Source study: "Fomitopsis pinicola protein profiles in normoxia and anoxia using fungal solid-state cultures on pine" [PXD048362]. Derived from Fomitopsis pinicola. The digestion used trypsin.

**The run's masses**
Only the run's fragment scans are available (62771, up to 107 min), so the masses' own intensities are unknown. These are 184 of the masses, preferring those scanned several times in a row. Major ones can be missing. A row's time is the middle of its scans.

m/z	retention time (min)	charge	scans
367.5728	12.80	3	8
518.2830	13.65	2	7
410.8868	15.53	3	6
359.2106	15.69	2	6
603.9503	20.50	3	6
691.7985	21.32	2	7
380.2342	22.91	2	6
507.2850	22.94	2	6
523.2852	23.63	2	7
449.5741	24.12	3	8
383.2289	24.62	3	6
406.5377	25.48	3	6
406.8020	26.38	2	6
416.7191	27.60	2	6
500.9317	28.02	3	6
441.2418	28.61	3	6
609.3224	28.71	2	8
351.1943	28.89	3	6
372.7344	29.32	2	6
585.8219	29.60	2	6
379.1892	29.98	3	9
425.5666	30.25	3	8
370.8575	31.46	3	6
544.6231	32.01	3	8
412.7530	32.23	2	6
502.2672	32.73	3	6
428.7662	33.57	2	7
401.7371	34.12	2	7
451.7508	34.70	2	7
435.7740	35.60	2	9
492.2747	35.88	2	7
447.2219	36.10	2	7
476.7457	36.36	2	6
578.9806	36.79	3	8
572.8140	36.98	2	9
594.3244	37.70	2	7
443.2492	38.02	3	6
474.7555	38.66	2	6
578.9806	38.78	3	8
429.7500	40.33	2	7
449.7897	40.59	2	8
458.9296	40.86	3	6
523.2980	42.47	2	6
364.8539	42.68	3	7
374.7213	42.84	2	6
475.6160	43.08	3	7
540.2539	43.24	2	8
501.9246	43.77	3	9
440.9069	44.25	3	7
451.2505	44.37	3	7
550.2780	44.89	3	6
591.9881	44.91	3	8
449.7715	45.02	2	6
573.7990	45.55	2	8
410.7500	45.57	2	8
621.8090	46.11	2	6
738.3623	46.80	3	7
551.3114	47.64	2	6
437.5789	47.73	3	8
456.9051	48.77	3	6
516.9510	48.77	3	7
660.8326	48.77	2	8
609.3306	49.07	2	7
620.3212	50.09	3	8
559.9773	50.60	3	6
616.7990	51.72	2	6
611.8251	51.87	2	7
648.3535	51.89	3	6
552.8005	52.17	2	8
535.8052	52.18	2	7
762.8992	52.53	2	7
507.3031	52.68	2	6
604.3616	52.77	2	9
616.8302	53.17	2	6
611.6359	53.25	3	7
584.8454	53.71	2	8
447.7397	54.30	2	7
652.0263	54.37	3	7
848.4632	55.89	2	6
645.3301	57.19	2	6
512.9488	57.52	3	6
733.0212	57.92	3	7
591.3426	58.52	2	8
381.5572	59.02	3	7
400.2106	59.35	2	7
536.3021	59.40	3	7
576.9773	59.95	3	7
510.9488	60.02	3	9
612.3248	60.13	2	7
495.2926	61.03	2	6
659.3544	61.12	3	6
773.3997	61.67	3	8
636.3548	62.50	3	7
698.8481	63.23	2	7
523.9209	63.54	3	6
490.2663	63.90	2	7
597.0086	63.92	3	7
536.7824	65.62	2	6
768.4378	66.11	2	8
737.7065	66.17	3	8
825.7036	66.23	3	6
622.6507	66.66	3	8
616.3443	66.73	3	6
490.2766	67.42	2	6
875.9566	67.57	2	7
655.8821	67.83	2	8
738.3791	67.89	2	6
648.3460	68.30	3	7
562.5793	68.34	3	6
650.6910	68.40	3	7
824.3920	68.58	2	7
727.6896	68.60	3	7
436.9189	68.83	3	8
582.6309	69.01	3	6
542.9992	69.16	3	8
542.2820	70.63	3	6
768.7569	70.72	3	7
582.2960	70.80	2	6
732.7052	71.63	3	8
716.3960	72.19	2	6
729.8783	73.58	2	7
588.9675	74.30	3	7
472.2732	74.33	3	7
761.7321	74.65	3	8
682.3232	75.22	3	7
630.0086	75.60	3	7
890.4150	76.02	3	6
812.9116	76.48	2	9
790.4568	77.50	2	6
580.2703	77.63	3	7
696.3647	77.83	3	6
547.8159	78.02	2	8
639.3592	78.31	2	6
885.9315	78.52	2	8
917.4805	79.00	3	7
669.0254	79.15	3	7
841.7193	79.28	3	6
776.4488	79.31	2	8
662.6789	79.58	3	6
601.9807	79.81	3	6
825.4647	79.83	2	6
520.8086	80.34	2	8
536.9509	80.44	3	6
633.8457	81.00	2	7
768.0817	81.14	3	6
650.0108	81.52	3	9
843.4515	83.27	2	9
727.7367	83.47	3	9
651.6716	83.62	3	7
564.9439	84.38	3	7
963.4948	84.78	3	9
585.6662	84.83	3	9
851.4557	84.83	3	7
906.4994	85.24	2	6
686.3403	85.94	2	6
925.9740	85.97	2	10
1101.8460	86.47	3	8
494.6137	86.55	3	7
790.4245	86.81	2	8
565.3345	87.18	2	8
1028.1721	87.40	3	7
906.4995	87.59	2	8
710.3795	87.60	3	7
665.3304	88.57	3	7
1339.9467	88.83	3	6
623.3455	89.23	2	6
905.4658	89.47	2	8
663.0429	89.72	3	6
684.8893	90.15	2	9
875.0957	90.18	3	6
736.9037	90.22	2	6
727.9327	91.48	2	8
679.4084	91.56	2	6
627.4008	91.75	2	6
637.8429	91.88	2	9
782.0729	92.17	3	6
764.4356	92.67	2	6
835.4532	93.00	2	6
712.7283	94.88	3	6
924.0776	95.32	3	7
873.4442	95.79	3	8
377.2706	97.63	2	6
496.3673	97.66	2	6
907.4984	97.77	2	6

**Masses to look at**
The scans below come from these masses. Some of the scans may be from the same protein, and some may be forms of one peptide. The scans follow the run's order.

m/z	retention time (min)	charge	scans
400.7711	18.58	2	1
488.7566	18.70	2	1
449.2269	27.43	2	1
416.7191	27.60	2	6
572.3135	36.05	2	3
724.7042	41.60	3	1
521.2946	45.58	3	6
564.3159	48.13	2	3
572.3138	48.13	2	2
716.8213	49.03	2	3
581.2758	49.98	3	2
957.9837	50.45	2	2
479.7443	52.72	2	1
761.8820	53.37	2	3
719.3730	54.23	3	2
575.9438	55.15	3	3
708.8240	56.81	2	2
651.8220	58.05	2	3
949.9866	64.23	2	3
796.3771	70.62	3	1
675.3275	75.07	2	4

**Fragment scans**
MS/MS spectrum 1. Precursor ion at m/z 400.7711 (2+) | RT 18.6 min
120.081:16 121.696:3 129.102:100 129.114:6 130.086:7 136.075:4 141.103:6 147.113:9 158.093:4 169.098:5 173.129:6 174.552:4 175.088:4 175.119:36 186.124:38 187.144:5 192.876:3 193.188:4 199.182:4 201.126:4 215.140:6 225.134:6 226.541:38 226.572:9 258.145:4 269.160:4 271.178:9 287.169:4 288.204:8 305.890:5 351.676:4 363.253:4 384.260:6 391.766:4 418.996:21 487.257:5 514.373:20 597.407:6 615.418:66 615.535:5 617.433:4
Ion assignments: 175.119 = y1 +R, 288.204 = y2 +I, 514.373 = y4 +LI, 615.418 = y5 +T, 186.124 = b2 +GK, 287.169 = b3 +T, 158.093 = y1-NH3, 271.178 = y2-NH3, 384.260 = y3-NH3, 597.407 = y5-H2O, 363.253 = y6-H2O 2+, 169.098 = b2-NH3, 269.160 = b3-H2O, 391.766 = p-H2O 2+, 187.144 = int. TL-CO, 215.140 = int. TL, 129.114 = R immonium
Sequences that fit:
1. GKTLIIR (confidence 0.50)
Protein: Pyruvate carboxylase (FOMPIDRAFT_1023509, S8FHS0, Fomitopsis schrenkii), if the peptide is right

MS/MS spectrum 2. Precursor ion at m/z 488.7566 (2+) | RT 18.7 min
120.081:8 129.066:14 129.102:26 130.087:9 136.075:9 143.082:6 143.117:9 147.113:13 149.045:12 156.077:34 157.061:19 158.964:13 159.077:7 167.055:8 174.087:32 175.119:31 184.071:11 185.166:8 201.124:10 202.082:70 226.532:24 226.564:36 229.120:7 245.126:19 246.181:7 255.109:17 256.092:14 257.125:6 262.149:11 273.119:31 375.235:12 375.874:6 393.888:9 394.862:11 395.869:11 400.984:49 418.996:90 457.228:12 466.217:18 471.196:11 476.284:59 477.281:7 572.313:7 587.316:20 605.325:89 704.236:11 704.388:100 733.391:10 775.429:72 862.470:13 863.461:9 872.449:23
Ion assignments: 175.119 = y1 +R, 262.149 = y2 +S, 375.235 = y3 +I, 476.284 = y4 +T, 605.325 = y5 +E, 704.388 = y6 +V, 775.429 = y7 +A, 862.470 = y8 +S, 202.082 = b2 +NS, 273.119 = b3 +A, 587.316 = y5-H2O, 184.071 = b2-H2O, 255.109 = b3-H2O, 256.092 = b3-NH3, 174.087 = a2, 245.126 = a3, 159.077 = int. SA, 201.124 = int. IS, 229.120 = int. VE
Sequences that fit:
1. NSAVETISR (confidence 0.99)
Protein: Pyruvate carboxylase (FOMPIDRAFT_1023509, S8FHS0, Fomitopsis schrenkii)

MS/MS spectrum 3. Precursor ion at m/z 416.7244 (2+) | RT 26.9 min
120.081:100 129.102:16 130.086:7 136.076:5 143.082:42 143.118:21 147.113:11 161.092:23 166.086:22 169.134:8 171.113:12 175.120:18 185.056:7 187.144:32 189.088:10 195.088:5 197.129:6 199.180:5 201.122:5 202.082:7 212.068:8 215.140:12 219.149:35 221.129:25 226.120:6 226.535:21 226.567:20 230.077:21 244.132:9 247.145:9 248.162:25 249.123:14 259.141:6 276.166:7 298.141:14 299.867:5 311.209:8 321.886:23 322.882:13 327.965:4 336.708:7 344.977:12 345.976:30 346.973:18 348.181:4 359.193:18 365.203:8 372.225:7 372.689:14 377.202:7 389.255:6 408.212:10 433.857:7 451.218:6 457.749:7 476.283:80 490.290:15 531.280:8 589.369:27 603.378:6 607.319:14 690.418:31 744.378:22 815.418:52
Ion assignments: 147.113 = y1 +K, 248.162 = y2 +T, 377.202 = y3 +E, 490.290 = y4 +L, 603.378 = y5 +I, 230.077 = b2 +DN, 129.102 = y1-H2O, 130.086 = y1-NH3, 359.193 = y3-H2O, 212.068 = b2-H2O, 202.082 = a2, 408.212 = p-NH3 2+
Sequences that fit:
1. DNILETK (confidence 0.90)
Protein: Flavin reductase like domain-containing protein (FOMPIDRAFT_38483, S8FTC5, Fomitopsis schrenkii)
Likely interfering peptide: AATISLTR (2+, m/z 416.75): 143.082 = b2, 175.120 = y1, 244.132 = b3, 276.166 = y2, 389.255 = y3, 476.283 = y4, 589.369 = y5, 690.418 = y6

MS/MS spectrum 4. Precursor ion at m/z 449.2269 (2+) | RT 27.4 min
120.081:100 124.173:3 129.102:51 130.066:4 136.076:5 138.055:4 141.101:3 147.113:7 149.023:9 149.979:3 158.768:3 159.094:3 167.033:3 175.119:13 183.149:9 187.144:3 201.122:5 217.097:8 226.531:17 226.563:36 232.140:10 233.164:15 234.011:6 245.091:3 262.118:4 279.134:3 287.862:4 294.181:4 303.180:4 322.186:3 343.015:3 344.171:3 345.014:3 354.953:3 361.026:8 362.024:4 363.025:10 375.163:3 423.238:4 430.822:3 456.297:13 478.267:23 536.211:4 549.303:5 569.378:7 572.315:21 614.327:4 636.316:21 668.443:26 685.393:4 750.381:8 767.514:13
Ion assignments: 147.113 = y1 +K, 294.181 = y2 +F, 478.267 = y4 +PS, 549.303 = y5 +A, 750.381 = y7 +NS, 262.118 = b2 +FN, 129.102 = y1-H2O, 245.091 = b2-NH3, 120.081 = F immonium
Sequences that fit:
1. FNSAPSFK (confidence 0.99)
Protein: Flavin reductase like domain-containing protein (FOMPIDRAFT_38483, S8FTC5, Fomitopsis schrenkii)
Likely interfering peptide: KVVLPIAR (2+, m/z 448.31): 175.119 = y1, 456.297 = y4, 569.378 = y5, 668.443 = y6, 767.514 = y7

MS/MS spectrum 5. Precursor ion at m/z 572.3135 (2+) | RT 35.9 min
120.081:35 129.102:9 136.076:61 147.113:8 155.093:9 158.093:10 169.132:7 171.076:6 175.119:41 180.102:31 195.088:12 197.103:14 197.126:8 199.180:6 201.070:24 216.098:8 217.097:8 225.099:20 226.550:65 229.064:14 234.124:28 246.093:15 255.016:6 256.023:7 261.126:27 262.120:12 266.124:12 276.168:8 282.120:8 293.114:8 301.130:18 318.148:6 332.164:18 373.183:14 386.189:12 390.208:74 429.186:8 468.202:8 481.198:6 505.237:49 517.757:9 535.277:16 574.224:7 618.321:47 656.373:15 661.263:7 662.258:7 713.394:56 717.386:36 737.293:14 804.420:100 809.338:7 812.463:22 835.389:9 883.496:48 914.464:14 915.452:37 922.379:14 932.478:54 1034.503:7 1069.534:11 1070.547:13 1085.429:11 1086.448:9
Ion assignments: 175.119 = y1 +R, 656.373 = y6, 713.394 = y7 +G, 812.463 = y8 +V, 883.496 = y9 +A, 261.126 = b2 +LM[Oxidation], 332.164 = b3 +A, 158.093 = y1-NH3, 197.126 = b2-CH4SO
Sequences that fit:
1. LM[Oxidation]AVGPVVEGR (confidence 0.99)
Protein: Pyruvate carboxylase (FOMPIDRAFT_1023509, S8FHS0, Fomitopsis schrenkii)

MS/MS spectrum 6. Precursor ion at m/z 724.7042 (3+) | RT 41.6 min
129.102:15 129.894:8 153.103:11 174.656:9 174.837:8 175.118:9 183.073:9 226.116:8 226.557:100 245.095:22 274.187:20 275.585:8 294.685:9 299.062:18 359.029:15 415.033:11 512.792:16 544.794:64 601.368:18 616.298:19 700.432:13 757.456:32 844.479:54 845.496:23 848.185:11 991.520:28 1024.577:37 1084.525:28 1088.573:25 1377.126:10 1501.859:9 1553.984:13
Ion assignments: 175.118 = y1 +R, 274.187 = y2 +V, 601.368 = y5 +VVE, 700.432 = y6 +V, 757.456 = y7 +G, 844.479 = y8 +S, 991.520 = y9 +M[Oxidation], 1088.573 = y10 +P, 544.794 = y10 2+, 616.298 = b6, 1084.525 = b12, 1024.577 = y10-CH4SO, 512.792 = y10-CH4SO 2+, 245.095 = int. PM[Oxidation]
Sequences that fit:
1. EKATADPGSVGAPM[Oxidation]SGVVVEVR (confidence 0.90)
Protein: Pyruvate carboxylase (FOMPIDRAFT_1023509, S8FHS0, Fomitopsis schrenkii)

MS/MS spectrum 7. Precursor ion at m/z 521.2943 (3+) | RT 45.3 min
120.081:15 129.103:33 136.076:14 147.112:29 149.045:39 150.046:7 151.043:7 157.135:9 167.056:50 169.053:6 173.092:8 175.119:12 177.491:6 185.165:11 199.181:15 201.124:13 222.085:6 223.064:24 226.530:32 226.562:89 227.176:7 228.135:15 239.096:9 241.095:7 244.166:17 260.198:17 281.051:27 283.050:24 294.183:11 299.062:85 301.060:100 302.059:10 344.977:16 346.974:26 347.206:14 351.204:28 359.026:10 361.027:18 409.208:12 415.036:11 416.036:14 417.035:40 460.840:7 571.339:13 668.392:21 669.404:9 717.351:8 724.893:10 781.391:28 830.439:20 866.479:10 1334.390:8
Ion assignments: 147.112 = y1 +K, 260.198 = y2 +L, 571.339 = y5 +PVD, 668.392 = y6 +P, 724.893 = y14 2+, 781.391 = b8, 129.103 = y1-H2O, 201.124 = a2
Sequences that fit:
1. IDGRPGANLPPVDLK (confidence 0.90)
Protein: Pyruvate carboxylase (FOMPIDRAFT_1023509, S8FHS0, Fomitopsis schrenkii)

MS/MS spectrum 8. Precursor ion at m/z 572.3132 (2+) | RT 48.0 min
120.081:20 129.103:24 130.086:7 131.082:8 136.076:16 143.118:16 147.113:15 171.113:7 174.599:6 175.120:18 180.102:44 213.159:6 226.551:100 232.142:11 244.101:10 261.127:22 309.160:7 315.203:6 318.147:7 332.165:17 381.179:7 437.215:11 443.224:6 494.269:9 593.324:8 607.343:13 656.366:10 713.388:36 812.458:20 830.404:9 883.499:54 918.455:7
Same precursor as scan 5, but 12 min later. Recurring here: scan 5's b2, b3, y1, y6, y7, y8 and y9.
Ion assignments: 175.120 = y1 +R, 232.142 = y2 +G, 656.366 = y6, 713.388 = y7 +G, 812.458 = y8 +V, 883.499 = y9 +A, 261.127 = b2 +LM[Oxidation], 332.165 = b3 +A, 443.224 = y4-NH3, 318.147 = int. M[Oxidation]AV
Sequences that fit:
1. LM[Oxidation]AVGPVVEGR (confidence 0.99)
Protein: Pyruvate carboxylase (FOMPIDRAFT_1023509, S8FHS0, Fomitopsis schrenkii)

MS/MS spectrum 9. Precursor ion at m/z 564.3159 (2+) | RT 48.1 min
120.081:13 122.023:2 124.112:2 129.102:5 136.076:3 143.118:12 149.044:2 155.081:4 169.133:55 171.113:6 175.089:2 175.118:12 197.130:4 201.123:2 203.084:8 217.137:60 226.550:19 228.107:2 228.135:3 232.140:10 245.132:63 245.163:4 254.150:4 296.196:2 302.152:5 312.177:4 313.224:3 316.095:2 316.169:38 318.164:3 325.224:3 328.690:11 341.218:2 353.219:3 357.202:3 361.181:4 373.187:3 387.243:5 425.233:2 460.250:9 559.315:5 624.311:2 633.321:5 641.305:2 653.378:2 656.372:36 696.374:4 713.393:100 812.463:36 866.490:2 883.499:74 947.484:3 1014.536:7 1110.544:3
Compared with scan 8, the neutral mass is about 15.99 Da lighter. The peaks in common include scan 8's y1, y2, y6, y7, y8 and y9. Shifted by that mass: that scan's b2 to 245.132, b3 to 316.169.
Ion assignments: 175.118 = y1 +R, 232.140 = y2 +G, 361.181 = y3 +E, 460.250 = y4 +V, 559.315 = y5 +V, 656.372 = y6 +P, 328.690 = y6 2+, 713.393 = y7 +G, 357.202 = y7 2+, 812.463 = y8 +V, 883.499 = y9 +A, 1014.536 = y10 +M, 245.132 = b2 +LM, 316.169 = b3 +A, 217.137 = a2, 143.118 = int. AV-CO, 155.081 = int. GP, 169.133 = int. PV-CO, 171.113 = int. AV, 175.089 = int. MA-CO, 197.130 = int. PV, 203.084 = int. MA, 228.135 = int. AVG, 254.150 = int. VGP, 296.196 = int. PVV, 302.152 = int. MAV, 353.219 = int. VGPV
Sequences that fit:
1. LMAVGPVVEGR (confidence 0.99)
Protein: Pyruvate carboxylase (FOMPIDRAFT_1023509, S8FHS0, Fomitopsis schrenkii)

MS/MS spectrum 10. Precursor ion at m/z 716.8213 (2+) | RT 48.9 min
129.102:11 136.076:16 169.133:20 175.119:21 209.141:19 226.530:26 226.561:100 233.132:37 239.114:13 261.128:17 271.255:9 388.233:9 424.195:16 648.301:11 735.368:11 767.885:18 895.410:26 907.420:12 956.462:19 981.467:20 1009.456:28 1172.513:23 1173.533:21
Ion assignments: 175.119 = y1 +R, 388.233 = y3 +NV, 735.368 = y6 +FEA, 895.410 = y7 +C[Carbamidomethyl], 1009.456 = y8 +N, 1172.513 = y9 +Y, 261.128 = b2 +M[Oxidation]L, 424.195 = b3 +Y, 233.132 = a2, 136.076 = Y immonium
Sequences that fit:
1. M[Oxidation]LYNC[Carbamidomethyl]FEANVR (confidence 0.99)
Protein: Pyruvate carboxylase (FOMPIDRAFT_1023509, S8FHS0, Fomitopsis schrenkii)

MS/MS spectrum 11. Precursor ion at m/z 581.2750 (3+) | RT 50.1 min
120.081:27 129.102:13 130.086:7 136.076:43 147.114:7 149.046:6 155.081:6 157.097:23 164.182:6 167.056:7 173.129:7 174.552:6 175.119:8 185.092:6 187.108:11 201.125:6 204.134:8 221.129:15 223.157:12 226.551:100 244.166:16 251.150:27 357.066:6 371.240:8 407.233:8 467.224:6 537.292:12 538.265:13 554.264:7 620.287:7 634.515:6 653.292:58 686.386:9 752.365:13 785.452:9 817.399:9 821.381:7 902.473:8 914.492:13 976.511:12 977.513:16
Ion assignments: 147.114 = y1 +K, 244.166 = y2 +P, 407.233 = y3 +Y, 554.264 = y4 +M[Oxidation], 251.150 = b2 +HI, 467.224 = b4 +TD, 538.265 = b5 +A, 653.292 = b6 +D, 752.365 = b7 +V, 129.102 = y1-H2O, 130.086 = y1-NH3, 821.381 = b8-H2O, 223.157 = a2, 136.076 = Y immonium
Sequences that fit:
1. HITDADVSSYVM[Oxidation]YPK (confidence 0.99)
Protein: Pyruvate carboxylase (FOMPIDRAFT_1023509, S8FHS0, Fomitopsis schrenkii)
Likely interfering peptide: TFEVSEVPVR (2+, m/z 581.81): 175.119 = y1, 371.240 = y3, 686.386 = y6, 785.452 = y7, 914.492 = y8

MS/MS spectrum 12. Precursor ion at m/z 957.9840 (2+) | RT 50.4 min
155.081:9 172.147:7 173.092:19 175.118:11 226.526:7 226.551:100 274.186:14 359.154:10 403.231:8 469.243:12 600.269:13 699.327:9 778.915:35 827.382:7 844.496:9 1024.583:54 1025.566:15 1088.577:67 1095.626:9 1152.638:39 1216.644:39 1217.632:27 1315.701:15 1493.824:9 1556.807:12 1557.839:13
Relative to scan 6, the neutral mass is about 257.14 Da lighter. Recurring here: that scan's y1, y2, y8 and y10. Moved by the same mass: scan 6's b6 to 359.154 (b4 here), b12 to 827.382 (b10 here).
Ion assignments: 175.118 = y1 +R, 274.186 = y2 +V, 403.231 = y3 +E, 844.496 = y8, 1088.577 = y10 +PM[Oxidation], 1216.644 = y12 +GA, 1315.701 = y13 +V, 1556.807 = y16 +PGS, 778.915 = y16 2+, 173.092 = b2 +AT, 359.154 = b4 +AD, 600.269 = b7 +PGS, 699.327 = b8 +V, 827.382 = b10 +GA, 1024.583 = y10-CH4SO, 1152.638 = y12-CH4SO, 155.081 = b2-H2O, 469.243 = int. PGSVGA
Sequences that fit:
1. ATADPGSVGAPM[Oxidation]SGVVVEVR (confidence 0.90)
Protein: Pyruvate carboxylase (FOMPIDRAFT_1023509, S8FHS0, Fomitopsis schrenkii)

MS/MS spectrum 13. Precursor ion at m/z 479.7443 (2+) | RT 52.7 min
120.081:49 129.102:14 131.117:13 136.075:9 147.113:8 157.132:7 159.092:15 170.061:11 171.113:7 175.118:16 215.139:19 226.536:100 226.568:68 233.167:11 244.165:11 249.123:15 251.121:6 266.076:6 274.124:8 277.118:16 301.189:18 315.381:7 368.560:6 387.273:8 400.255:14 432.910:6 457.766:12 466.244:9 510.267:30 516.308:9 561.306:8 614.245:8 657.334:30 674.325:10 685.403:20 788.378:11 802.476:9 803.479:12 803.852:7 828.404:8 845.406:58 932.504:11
Ion assignments: 175.118 = y1 +R, 510.267 = y4 +TYA, 657.334 = y5 +F, 788.378 = y6 +M, 845.406 = y7 +G, 171.113 = b2 +LG, 120.081 = F immonium, 136.075 = Y immonium
Sequences that fit:
1. LGMFTYAR (confidence 0.99)
Protein: Flavin reductase like domain-containing protein (FOMPIDRAFT_38483, S8FTC5, Fomitopsis schrenkii)

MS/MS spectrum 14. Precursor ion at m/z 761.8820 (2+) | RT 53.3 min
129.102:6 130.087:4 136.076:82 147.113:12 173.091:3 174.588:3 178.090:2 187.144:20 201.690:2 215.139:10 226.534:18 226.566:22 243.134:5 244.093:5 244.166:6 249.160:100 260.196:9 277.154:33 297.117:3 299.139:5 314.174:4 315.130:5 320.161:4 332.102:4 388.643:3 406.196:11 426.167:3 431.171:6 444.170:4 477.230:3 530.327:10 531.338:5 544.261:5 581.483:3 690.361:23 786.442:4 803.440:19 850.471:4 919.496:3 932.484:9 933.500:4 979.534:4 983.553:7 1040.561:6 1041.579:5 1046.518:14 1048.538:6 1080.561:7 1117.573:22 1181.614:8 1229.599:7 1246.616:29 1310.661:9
Ion assignments: 147.113 = y1 +K, 260.196 = y2 +I, 530.327 = y5 +GNV, 690.361 = y6 +C[Carbamidomethyl], 803.440 = y7 +L, 932.484 = y8 +E, 1046.518 = y9 +N, 1117.573 = y10 +A, 1246.616 = y11 +E, 277.154 = b2 +YI, 406.196 = b3 +E, 477.230 = b4 +A, 129.102 = y1-H2O, 130.087 = y1-NH3, 249.160 = a2, 215.139 = int. IE-CO, 243.134 = int. IE, 244.093 = int. NE, 297.117 = int. EAN-H2O, 315.130 = int. EAN, 332.102 = int. C[Carbamidomethyl]GN, 431.171 = int. C[Carbamidomethyl]GNV, 444.170 = int. EANE, 136.076 = Y immonium
Sequences that fit:
1. YIEANELC[Carbamidomethyl]GNVIK (confidence 0.99)
Protein: Pyruvate carboxylase (FOMPIDRAFT_1023509, S8FHS0, Fomitopsis schrenkii)

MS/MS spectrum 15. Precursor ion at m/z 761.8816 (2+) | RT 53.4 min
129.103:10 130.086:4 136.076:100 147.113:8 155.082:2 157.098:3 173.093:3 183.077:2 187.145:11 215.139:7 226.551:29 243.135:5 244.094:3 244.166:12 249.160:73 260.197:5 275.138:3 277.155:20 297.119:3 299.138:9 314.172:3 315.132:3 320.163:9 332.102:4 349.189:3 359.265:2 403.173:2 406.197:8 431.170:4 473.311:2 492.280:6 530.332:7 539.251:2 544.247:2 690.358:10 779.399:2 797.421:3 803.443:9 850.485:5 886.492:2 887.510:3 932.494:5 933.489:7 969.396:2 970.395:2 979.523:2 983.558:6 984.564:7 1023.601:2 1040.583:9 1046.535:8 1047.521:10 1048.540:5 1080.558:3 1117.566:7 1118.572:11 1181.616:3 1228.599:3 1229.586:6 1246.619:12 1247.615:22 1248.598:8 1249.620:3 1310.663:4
The same precursor as scan 14 and at about the same time. Recurring here: that scan's y2, y5, y6, y7, y8, y9, y10 and y11.
Ion assignments: 147.113 = y1 +K, 260.197 = y2 +I, 359.265 = y3 +V, 473.311 = y4 +N, 530.332 = y5 +G, 690.358 = y6 +C[Carbamidomethyl], 803.443 = y7 +L, 932.494 = y8 +E, 1046.535 = y9 +N, 1117.566 = y10 +A, 1246.619 = y11 +E, 277.155 = b2 +YI, 406.197 = b3 +E, 129.103 = y1-H2O, 130.086 = y1-NH3, 1228.599 = y11-H2O, 1229.586 = y11-NH3, 249.160 = a2, 215.139 = int. IE-CO, 243.135 = int. IE, 244.094 = int. NE, 297.119 = int. EAN-H2O, 314.172 = int. IEA, 315.132 = int. EAN, 332.102 = int. C[Carbamidomethyl]GN, 431.170 = int. C[Carbamidomethyl]GNV, 136.076 = Y immonium
Sequences that fit:
1. YIEANELC[Carbamidomethyl]GNVIK (confidence 0.99)
Protein: Pyruvate carboxylase (FOMPIDRAFT_1023509, S8FHS0, Fomitopsis schrenkii)

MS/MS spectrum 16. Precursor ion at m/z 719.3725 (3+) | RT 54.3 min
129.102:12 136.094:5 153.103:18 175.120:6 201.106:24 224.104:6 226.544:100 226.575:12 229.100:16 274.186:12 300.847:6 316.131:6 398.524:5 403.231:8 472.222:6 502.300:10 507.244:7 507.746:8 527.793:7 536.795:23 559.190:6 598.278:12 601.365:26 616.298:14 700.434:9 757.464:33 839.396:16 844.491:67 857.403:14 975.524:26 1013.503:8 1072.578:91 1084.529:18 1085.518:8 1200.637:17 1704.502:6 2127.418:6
Against scan 6, this peptide measures about 16.00 Da lighter. Shared peaks include scan 6's b6, b12, y1, y2, y5, y6, y7 and y8. Shifted by that mass, divided by the ion's charge: that scan's y9 to 975.524, y10 to 1072.578, y10 2+ to 536.795.
Ion assignments: 175.120 = y1 +R, 274.186 = y2 +V, 403.231 = y3 +E, 502.300 = y4 +V, 601.365 = y5 +V, 700.434 = y6 +V, 757.464 = y7 +G, 844.491 = y8 +S, 975.524 = y9 +M, 1072.578 = y10 +P, 536.795 = y10 2+, 1200.637 = y12 +GA, 616.298 = b6, 857.403 = b9 +PGS, 1013.503 = b11 +VG, 507.244 = b11 2+, 1084.529 = b12 +A, 527.793 = y10-H2O 2+, 598.278 = b6-H2O, 839.396 = b9-H2O, 201.106 = int. PM-CO, 229.100 = int. PM, 316.131 = int. PMS, 472.222 = int. PMSGV, 507.746 = b11 2+ iso1
Sequences that fit:
1. EKATADPGSVGAPMSGVVVEVR (confidence 0.99)
Protein: Pyruvate carboxylase (FOMPIDRAFT_1023509, S8FHS0, Fomitopsis schrenkii)

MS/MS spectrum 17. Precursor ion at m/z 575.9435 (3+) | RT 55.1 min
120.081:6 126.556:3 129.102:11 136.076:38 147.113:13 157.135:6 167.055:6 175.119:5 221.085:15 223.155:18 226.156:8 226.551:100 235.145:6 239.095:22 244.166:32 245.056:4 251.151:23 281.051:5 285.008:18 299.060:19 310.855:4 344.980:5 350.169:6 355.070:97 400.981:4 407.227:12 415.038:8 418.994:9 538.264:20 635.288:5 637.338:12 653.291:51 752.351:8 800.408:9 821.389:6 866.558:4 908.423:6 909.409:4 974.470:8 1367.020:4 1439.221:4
Relative to scan 11, the neutral mass is about 15.99 Da lighter. Shared peaks include scan 11's b2, b5, b6, b7, y1, y2 and y3.
Ion assignments: 147.113 = y1 +K, 244.166 = y2 +P, 407.227 = y3 +Y, 637.338 = y5 +VM, 800.408 = y6 +Y, 974.470 = y8 +SS, 251.151 = b2 +HI, 538.264 = b5 +TDA, 653.291 = b6 +D, 752.351 = b7 +V, 129.102 = y1-H2O, 226.156 = y2-H2O, 635.288 = b6-H2O, 821.389 = b8-H2O, 908.423 = b9-H2O, 223.155 = a2, 350.169 = int. SYV, 136.076 = Y immonium
Sequences that fit:
1. HITDADVSSYVMYPK (confidence 0.99)
Protein: Pyruvate carboxylase (FOMPIDRAFT_1023509, S8FHS0, Fomitopsis schrenkii)

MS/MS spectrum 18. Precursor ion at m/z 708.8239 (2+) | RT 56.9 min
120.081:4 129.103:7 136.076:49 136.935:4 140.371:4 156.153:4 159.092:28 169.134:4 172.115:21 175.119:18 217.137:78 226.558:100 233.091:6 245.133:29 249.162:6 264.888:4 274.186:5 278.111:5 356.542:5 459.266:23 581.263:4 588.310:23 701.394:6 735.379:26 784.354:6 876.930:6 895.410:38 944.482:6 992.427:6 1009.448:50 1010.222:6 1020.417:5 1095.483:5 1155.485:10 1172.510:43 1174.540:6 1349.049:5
Compared with scan 10, the neutral mass is about 15.99 Da lighter. Shared peaks include that scan's y1, y6, y7, y8 and y9. Shifted by that mass: scan 10's b2 to 245.133.
Ion assignments: 175.119 = y1 +R, 274.186 = y2 +V, 459.266 = y4 +AN, 588.310 = y5 +E, 735.379 = y6 +F, 895.410 = y7 +C[Carbamidomethyl], 1009.448 = y8 +N, 1172.510 = y9 +Y, 245.133 = b2 +ML, 992.427 = y8-NH3, 1155.485 = y9-NH3, 217.137 = a2, 278.111 = int. YN, 120.081 = F immonium, 136.076 = Y immonium
Sequences that fit:
1. MLYNC[Carbamidomethyl]FEANVR (confidence 0.99)
Protein: Pyruvate carboxylase (FOMPIDRAFT_1023509, S8FHS0, Fomitopsis schrenkii)

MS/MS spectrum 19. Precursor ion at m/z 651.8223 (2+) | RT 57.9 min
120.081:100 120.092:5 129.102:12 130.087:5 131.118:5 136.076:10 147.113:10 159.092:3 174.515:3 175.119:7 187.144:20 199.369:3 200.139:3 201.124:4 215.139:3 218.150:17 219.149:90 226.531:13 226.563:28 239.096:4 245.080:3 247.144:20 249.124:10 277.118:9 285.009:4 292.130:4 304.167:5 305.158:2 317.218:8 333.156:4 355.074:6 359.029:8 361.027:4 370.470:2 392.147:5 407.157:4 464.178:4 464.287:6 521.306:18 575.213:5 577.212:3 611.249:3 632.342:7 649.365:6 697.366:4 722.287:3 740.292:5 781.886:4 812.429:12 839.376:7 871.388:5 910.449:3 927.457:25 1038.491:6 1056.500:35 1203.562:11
Ion assignments: 147.113 = y1 +K, 218.150 = y2 +A, 317.218 = y3 +V, 464.287 = y4 +F, 521.306 = y5 +G, 649.365 = y6 +Q, 812.429 = y7 +Y, 927.457 = y8 +D, 1056.500 = y9 +E, 1203.562 = y10 +F, 247.144 = b2 +VF, 129.102 = y1-H2O, 130.087 = y1-NH3, 200.139 = y2-H2O, 201.124 = y2-NH3, 632.342 = y6-NH3, 1038.491 = y9-H2O, 219.149 = a2, 249.124 = int. FE-CO, 277.118 = int. FE, 292.130 = int. YQ, 304.167 = int. GFV, 333.156 = int. QGF, 392.147 = int. FED, 407.157 = int. DYQ, 464.178 = int. DYQG, 120.081 = F immonium, 136.076 = Y immonium
Sequences that fit:
1. VFEDYQGFVAK (confidence 0.99)
Protein: Pyruvate carboxylase (FOMPIDRAFT_1023509, S8FHS0, Fomitopsis schrenkii)

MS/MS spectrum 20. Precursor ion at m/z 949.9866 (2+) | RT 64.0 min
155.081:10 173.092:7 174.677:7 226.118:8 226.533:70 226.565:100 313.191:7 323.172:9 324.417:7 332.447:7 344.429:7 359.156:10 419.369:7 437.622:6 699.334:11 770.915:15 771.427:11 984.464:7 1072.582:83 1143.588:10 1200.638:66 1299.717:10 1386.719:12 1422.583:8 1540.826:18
Against scan 12, the neutral mass is about 15.99 Da lighter. The peaks in common include scan 12's b2, b4 and b8. Shifted by that mass, divided by the ion's charge: that scan's y10 to 1072.582, y12 to 1200.638, y13 to 1299.717, y16 to 1540.826, y16 2+ to 770.915.
Ion assignments: 1072.582 = y10, 1200.638 = y12 +GA, 1299.717 = y13 +V, 1386.719 = y14 +S, 1540.826 = y16 +PG, 770.915 = y16 2+, 173.092 = b2 +AT, 359.156 = b4 +AD, 699.334 = b8, 155.081 = b2-H2O, 226.118 = b3-H2O
Sequences that fit:
1. ATADPGSVGAPMSGVVVEVR (confidence 0.90)
Protein: Pyruvate carboxylase (FOMPIDRAFT_1023509, S8FHS0, Fomitopsis schrenkii)

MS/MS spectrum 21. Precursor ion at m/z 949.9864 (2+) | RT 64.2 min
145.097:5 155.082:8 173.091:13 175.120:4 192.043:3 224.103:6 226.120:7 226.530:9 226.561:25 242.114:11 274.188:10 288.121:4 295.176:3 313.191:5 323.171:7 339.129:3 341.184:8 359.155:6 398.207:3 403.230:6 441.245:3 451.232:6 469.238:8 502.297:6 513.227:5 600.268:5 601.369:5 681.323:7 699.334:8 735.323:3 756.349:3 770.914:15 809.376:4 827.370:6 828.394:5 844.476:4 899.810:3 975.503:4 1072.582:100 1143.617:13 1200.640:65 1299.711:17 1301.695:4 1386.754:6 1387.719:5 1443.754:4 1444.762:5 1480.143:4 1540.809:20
The same precursor as scan 20 and at about the same time. Recurring here: scan 20's b2, b4, b8, y10, y12, y13, y16 and y16 2+.
Ion assignments: 175.120 = y1 +R, 274.188 = y2 +V, 403.230 = y3 +E, 502.297 = y4 +V, 601.369 = y5 +V, 844.476 = y8 +SGV, 1072.582 = y10 +PM, 1143.617 = y11 +A, 1200.640 = y12 +G, 1299.711 = y13 +V, 1386.754 = y14 +S, 1443.754 = y15 +G, 1540.809 = y16 +P, 770.914 = y16 2+, 173.091 = b2 +AT, 359.155 = b4 +AD, 513.227 = b6 +PG, 600.268 = b7 +S, 699.334 = b8 +V, 756.349 = b9 +G, 155.082 = b2-H2O, 226.120 = b3-H2O, 681.323 = b8-H2O, 809.376 = b10-H2O, 145.097 = a2, 224.103 = int. PGS-H2O, 242.114 = int. PGS, 288.121 = int. TAD, 341.184 = int. PGSV, 398.207 = int. PGSVG, 469.238 = int. PGSVGA, 1444.762 = y15 iso1
Sequences that fit:
1. ATADPGSVGAPMSGVVVEVR (confidence 0.99)
Protein: Pyruvate carboxylase (FOMPIDRAFT_1023509, S8FHS0, Fomitopsis schrenkii)

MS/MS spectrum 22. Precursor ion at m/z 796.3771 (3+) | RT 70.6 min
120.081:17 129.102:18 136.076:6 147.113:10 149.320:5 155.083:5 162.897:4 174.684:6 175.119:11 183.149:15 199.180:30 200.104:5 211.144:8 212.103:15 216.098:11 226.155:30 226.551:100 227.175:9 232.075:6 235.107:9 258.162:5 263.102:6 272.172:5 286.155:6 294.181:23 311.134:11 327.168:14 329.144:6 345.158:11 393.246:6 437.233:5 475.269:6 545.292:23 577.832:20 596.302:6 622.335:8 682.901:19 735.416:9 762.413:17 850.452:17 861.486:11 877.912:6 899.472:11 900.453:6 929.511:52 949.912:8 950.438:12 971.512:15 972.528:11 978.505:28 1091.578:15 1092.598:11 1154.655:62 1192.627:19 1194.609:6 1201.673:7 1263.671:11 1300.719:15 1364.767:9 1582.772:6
Ion assignments: 175.119 = y1 +R, 762.413 = y7, 899.472 = y8 +H, 596.302 = y10 2+ +EY, 877.912 = y15 2+, 949.912 = y17 2+ +GS, 227.175 = b2 +LI, 272.172 = y5-H2O 2+, 199.180 = a2, 120.081 = F immonium, 136.076 = Y immonium
Sequences that fit:
1. LIDFGSATFEDEYHSNVVSTR (confidence 0.90)
Protein: Protein kinase domain-containing protein (FOMPIDRAFT_1029845, S8E8M3, Fomitopsis schrenkii)
Likely interfering peptide: EAQATLQDIFATQR (2+, m/z 796.41): 329.144 = b3, 622.335 = y5, 735.416 = y6, 978.505 = y8, 1263.671 = y11

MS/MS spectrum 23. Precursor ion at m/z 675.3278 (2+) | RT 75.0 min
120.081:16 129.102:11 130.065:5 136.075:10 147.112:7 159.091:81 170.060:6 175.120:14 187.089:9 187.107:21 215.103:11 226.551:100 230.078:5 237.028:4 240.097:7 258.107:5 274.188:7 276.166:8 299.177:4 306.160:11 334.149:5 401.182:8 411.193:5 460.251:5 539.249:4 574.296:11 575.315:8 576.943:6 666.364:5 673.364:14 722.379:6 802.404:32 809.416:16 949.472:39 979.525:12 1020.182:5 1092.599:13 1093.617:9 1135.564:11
Ion assignments: 175.120 = y1 +R, 274.188 = y2 +V, 460.251 = y4 +GE, 574.296 = y5 +N, 673.364 = y6 +V, 802.404 = y7 +E, 949.472 = y8 +F, 1135.564 = y9 +W, 215.103 = b2 +DV, 401.182 = b3 +W, 187.107 = a2, 120.081 = F immonium, 159.091 = W immonium
Sequences that fit:
1. DVWFEVNGEVR (confidence 0.99)
Protein: Pyruvate carboxylase (FOMPIDRAFT_1023509, S8FHS0, Fomitopsis schrenkii)

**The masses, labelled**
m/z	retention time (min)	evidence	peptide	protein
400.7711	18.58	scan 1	GKTLIIR (uncertain)	Pyruvate carboxylase (S8FHS0), if the peptide is right
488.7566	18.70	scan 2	NSAVETISR	Pyruvate carboxylase (S8FHS0)
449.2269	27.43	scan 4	FNSAPSFK	Flavin reductase like domain-containing protein (S8FTC5)
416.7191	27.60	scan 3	DNILETK	Flavin reductase like domain-containing protein (S8FTC5)
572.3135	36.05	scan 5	LM[Oxidation]AVGPVVEGR	Pyruvate carboxylase (S8FHS0)
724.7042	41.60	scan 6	EKATADPGSVGAPM[Oxidation]SGVVVEVR	Pyruvate carboxylase (S8FHS0)
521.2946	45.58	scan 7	IDGRPGANLPPVDLK	Pyruvate carboxylase (S8FHS0)
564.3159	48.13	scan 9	LMAVGPVVEGR	Pyruvate carboxylase (S8FHS0)
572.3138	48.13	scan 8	LM[Oxidation]AVGPVVEGR	Pyruvate carboxylase (S8FHS0)
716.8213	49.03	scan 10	M[Oxidation]LYNC[Carbamidomethyl]FEANVR	Pyruvate carboxylase (S8FHS0)
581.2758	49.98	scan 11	HITDADVSSYVM[Oxidation]YPK	Pyruvate carboxylase (S8FHS0)
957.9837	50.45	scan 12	ATADPGSVGAPM[Oxidation]SGVVVEVR	Pyruvate carboxylase (S8FHS0)
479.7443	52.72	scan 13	LGMFTYAR	Flavin reductase like domain-containing protein (S8FTC5)
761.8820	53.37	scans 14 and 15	YIEANELC[Carbamidomethyl]GNVIK	Pyruvate carboxylase (S8FHS0)
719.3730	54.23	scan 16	EKATADPGSVGAPMSGVVVEVR	Pyruvate carboxylase (S8FHS0)
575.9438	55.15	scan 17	HITDADVSSYVMYPK	Pyruvate carboxylase (S8FHS0)
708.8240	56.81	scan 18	MLYNC[Carbamidomethyl]FEANVR	Pyruvate carboxylase (S8FHS0)
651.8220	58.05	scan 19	VFEDYQGFVAK	Pyruvate carboxylase (S8FHS0)
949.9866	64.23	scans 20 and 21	ATADPGSVGAPMSGVVVEVR	Pyruvate carboxylase (S8FHS0)
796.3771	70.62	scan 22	LIDFGSATFEDEYHSNVVSTR	Protein kinase domain-containing protein (S8E8M3)
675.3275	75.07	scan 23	DVWFEVNGEVR	Pyruvate carboxylase (S8FHS0)

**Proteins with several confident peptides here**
- Scans 2, 5, 6, 7, 8, 9, 10, 11, 12, 14, 15, 16, 17, 18, 19, 20, 21 and 23: 10 peptides of Pyruvate carboxylase (FOMPIDRAFT_1023509, S8FHS0, Fomitopsis schrenkii). These scans cover residues 866-876, 915-927, 995-1009, 1022-1047, 1083-1093, 1097-1107 and 1115-1145 of its 1200 residues. Scan 1 may belong here too.
- Scans 3, 4 and 13: 3 peptides of Flavin reductase like domain-containing protein (FOMPIDRAFT_38483, S8FTC5, Fomitopsis schrenkii). These scans cover residues 26-33, 139-145 and 254-261 of its 292 residues.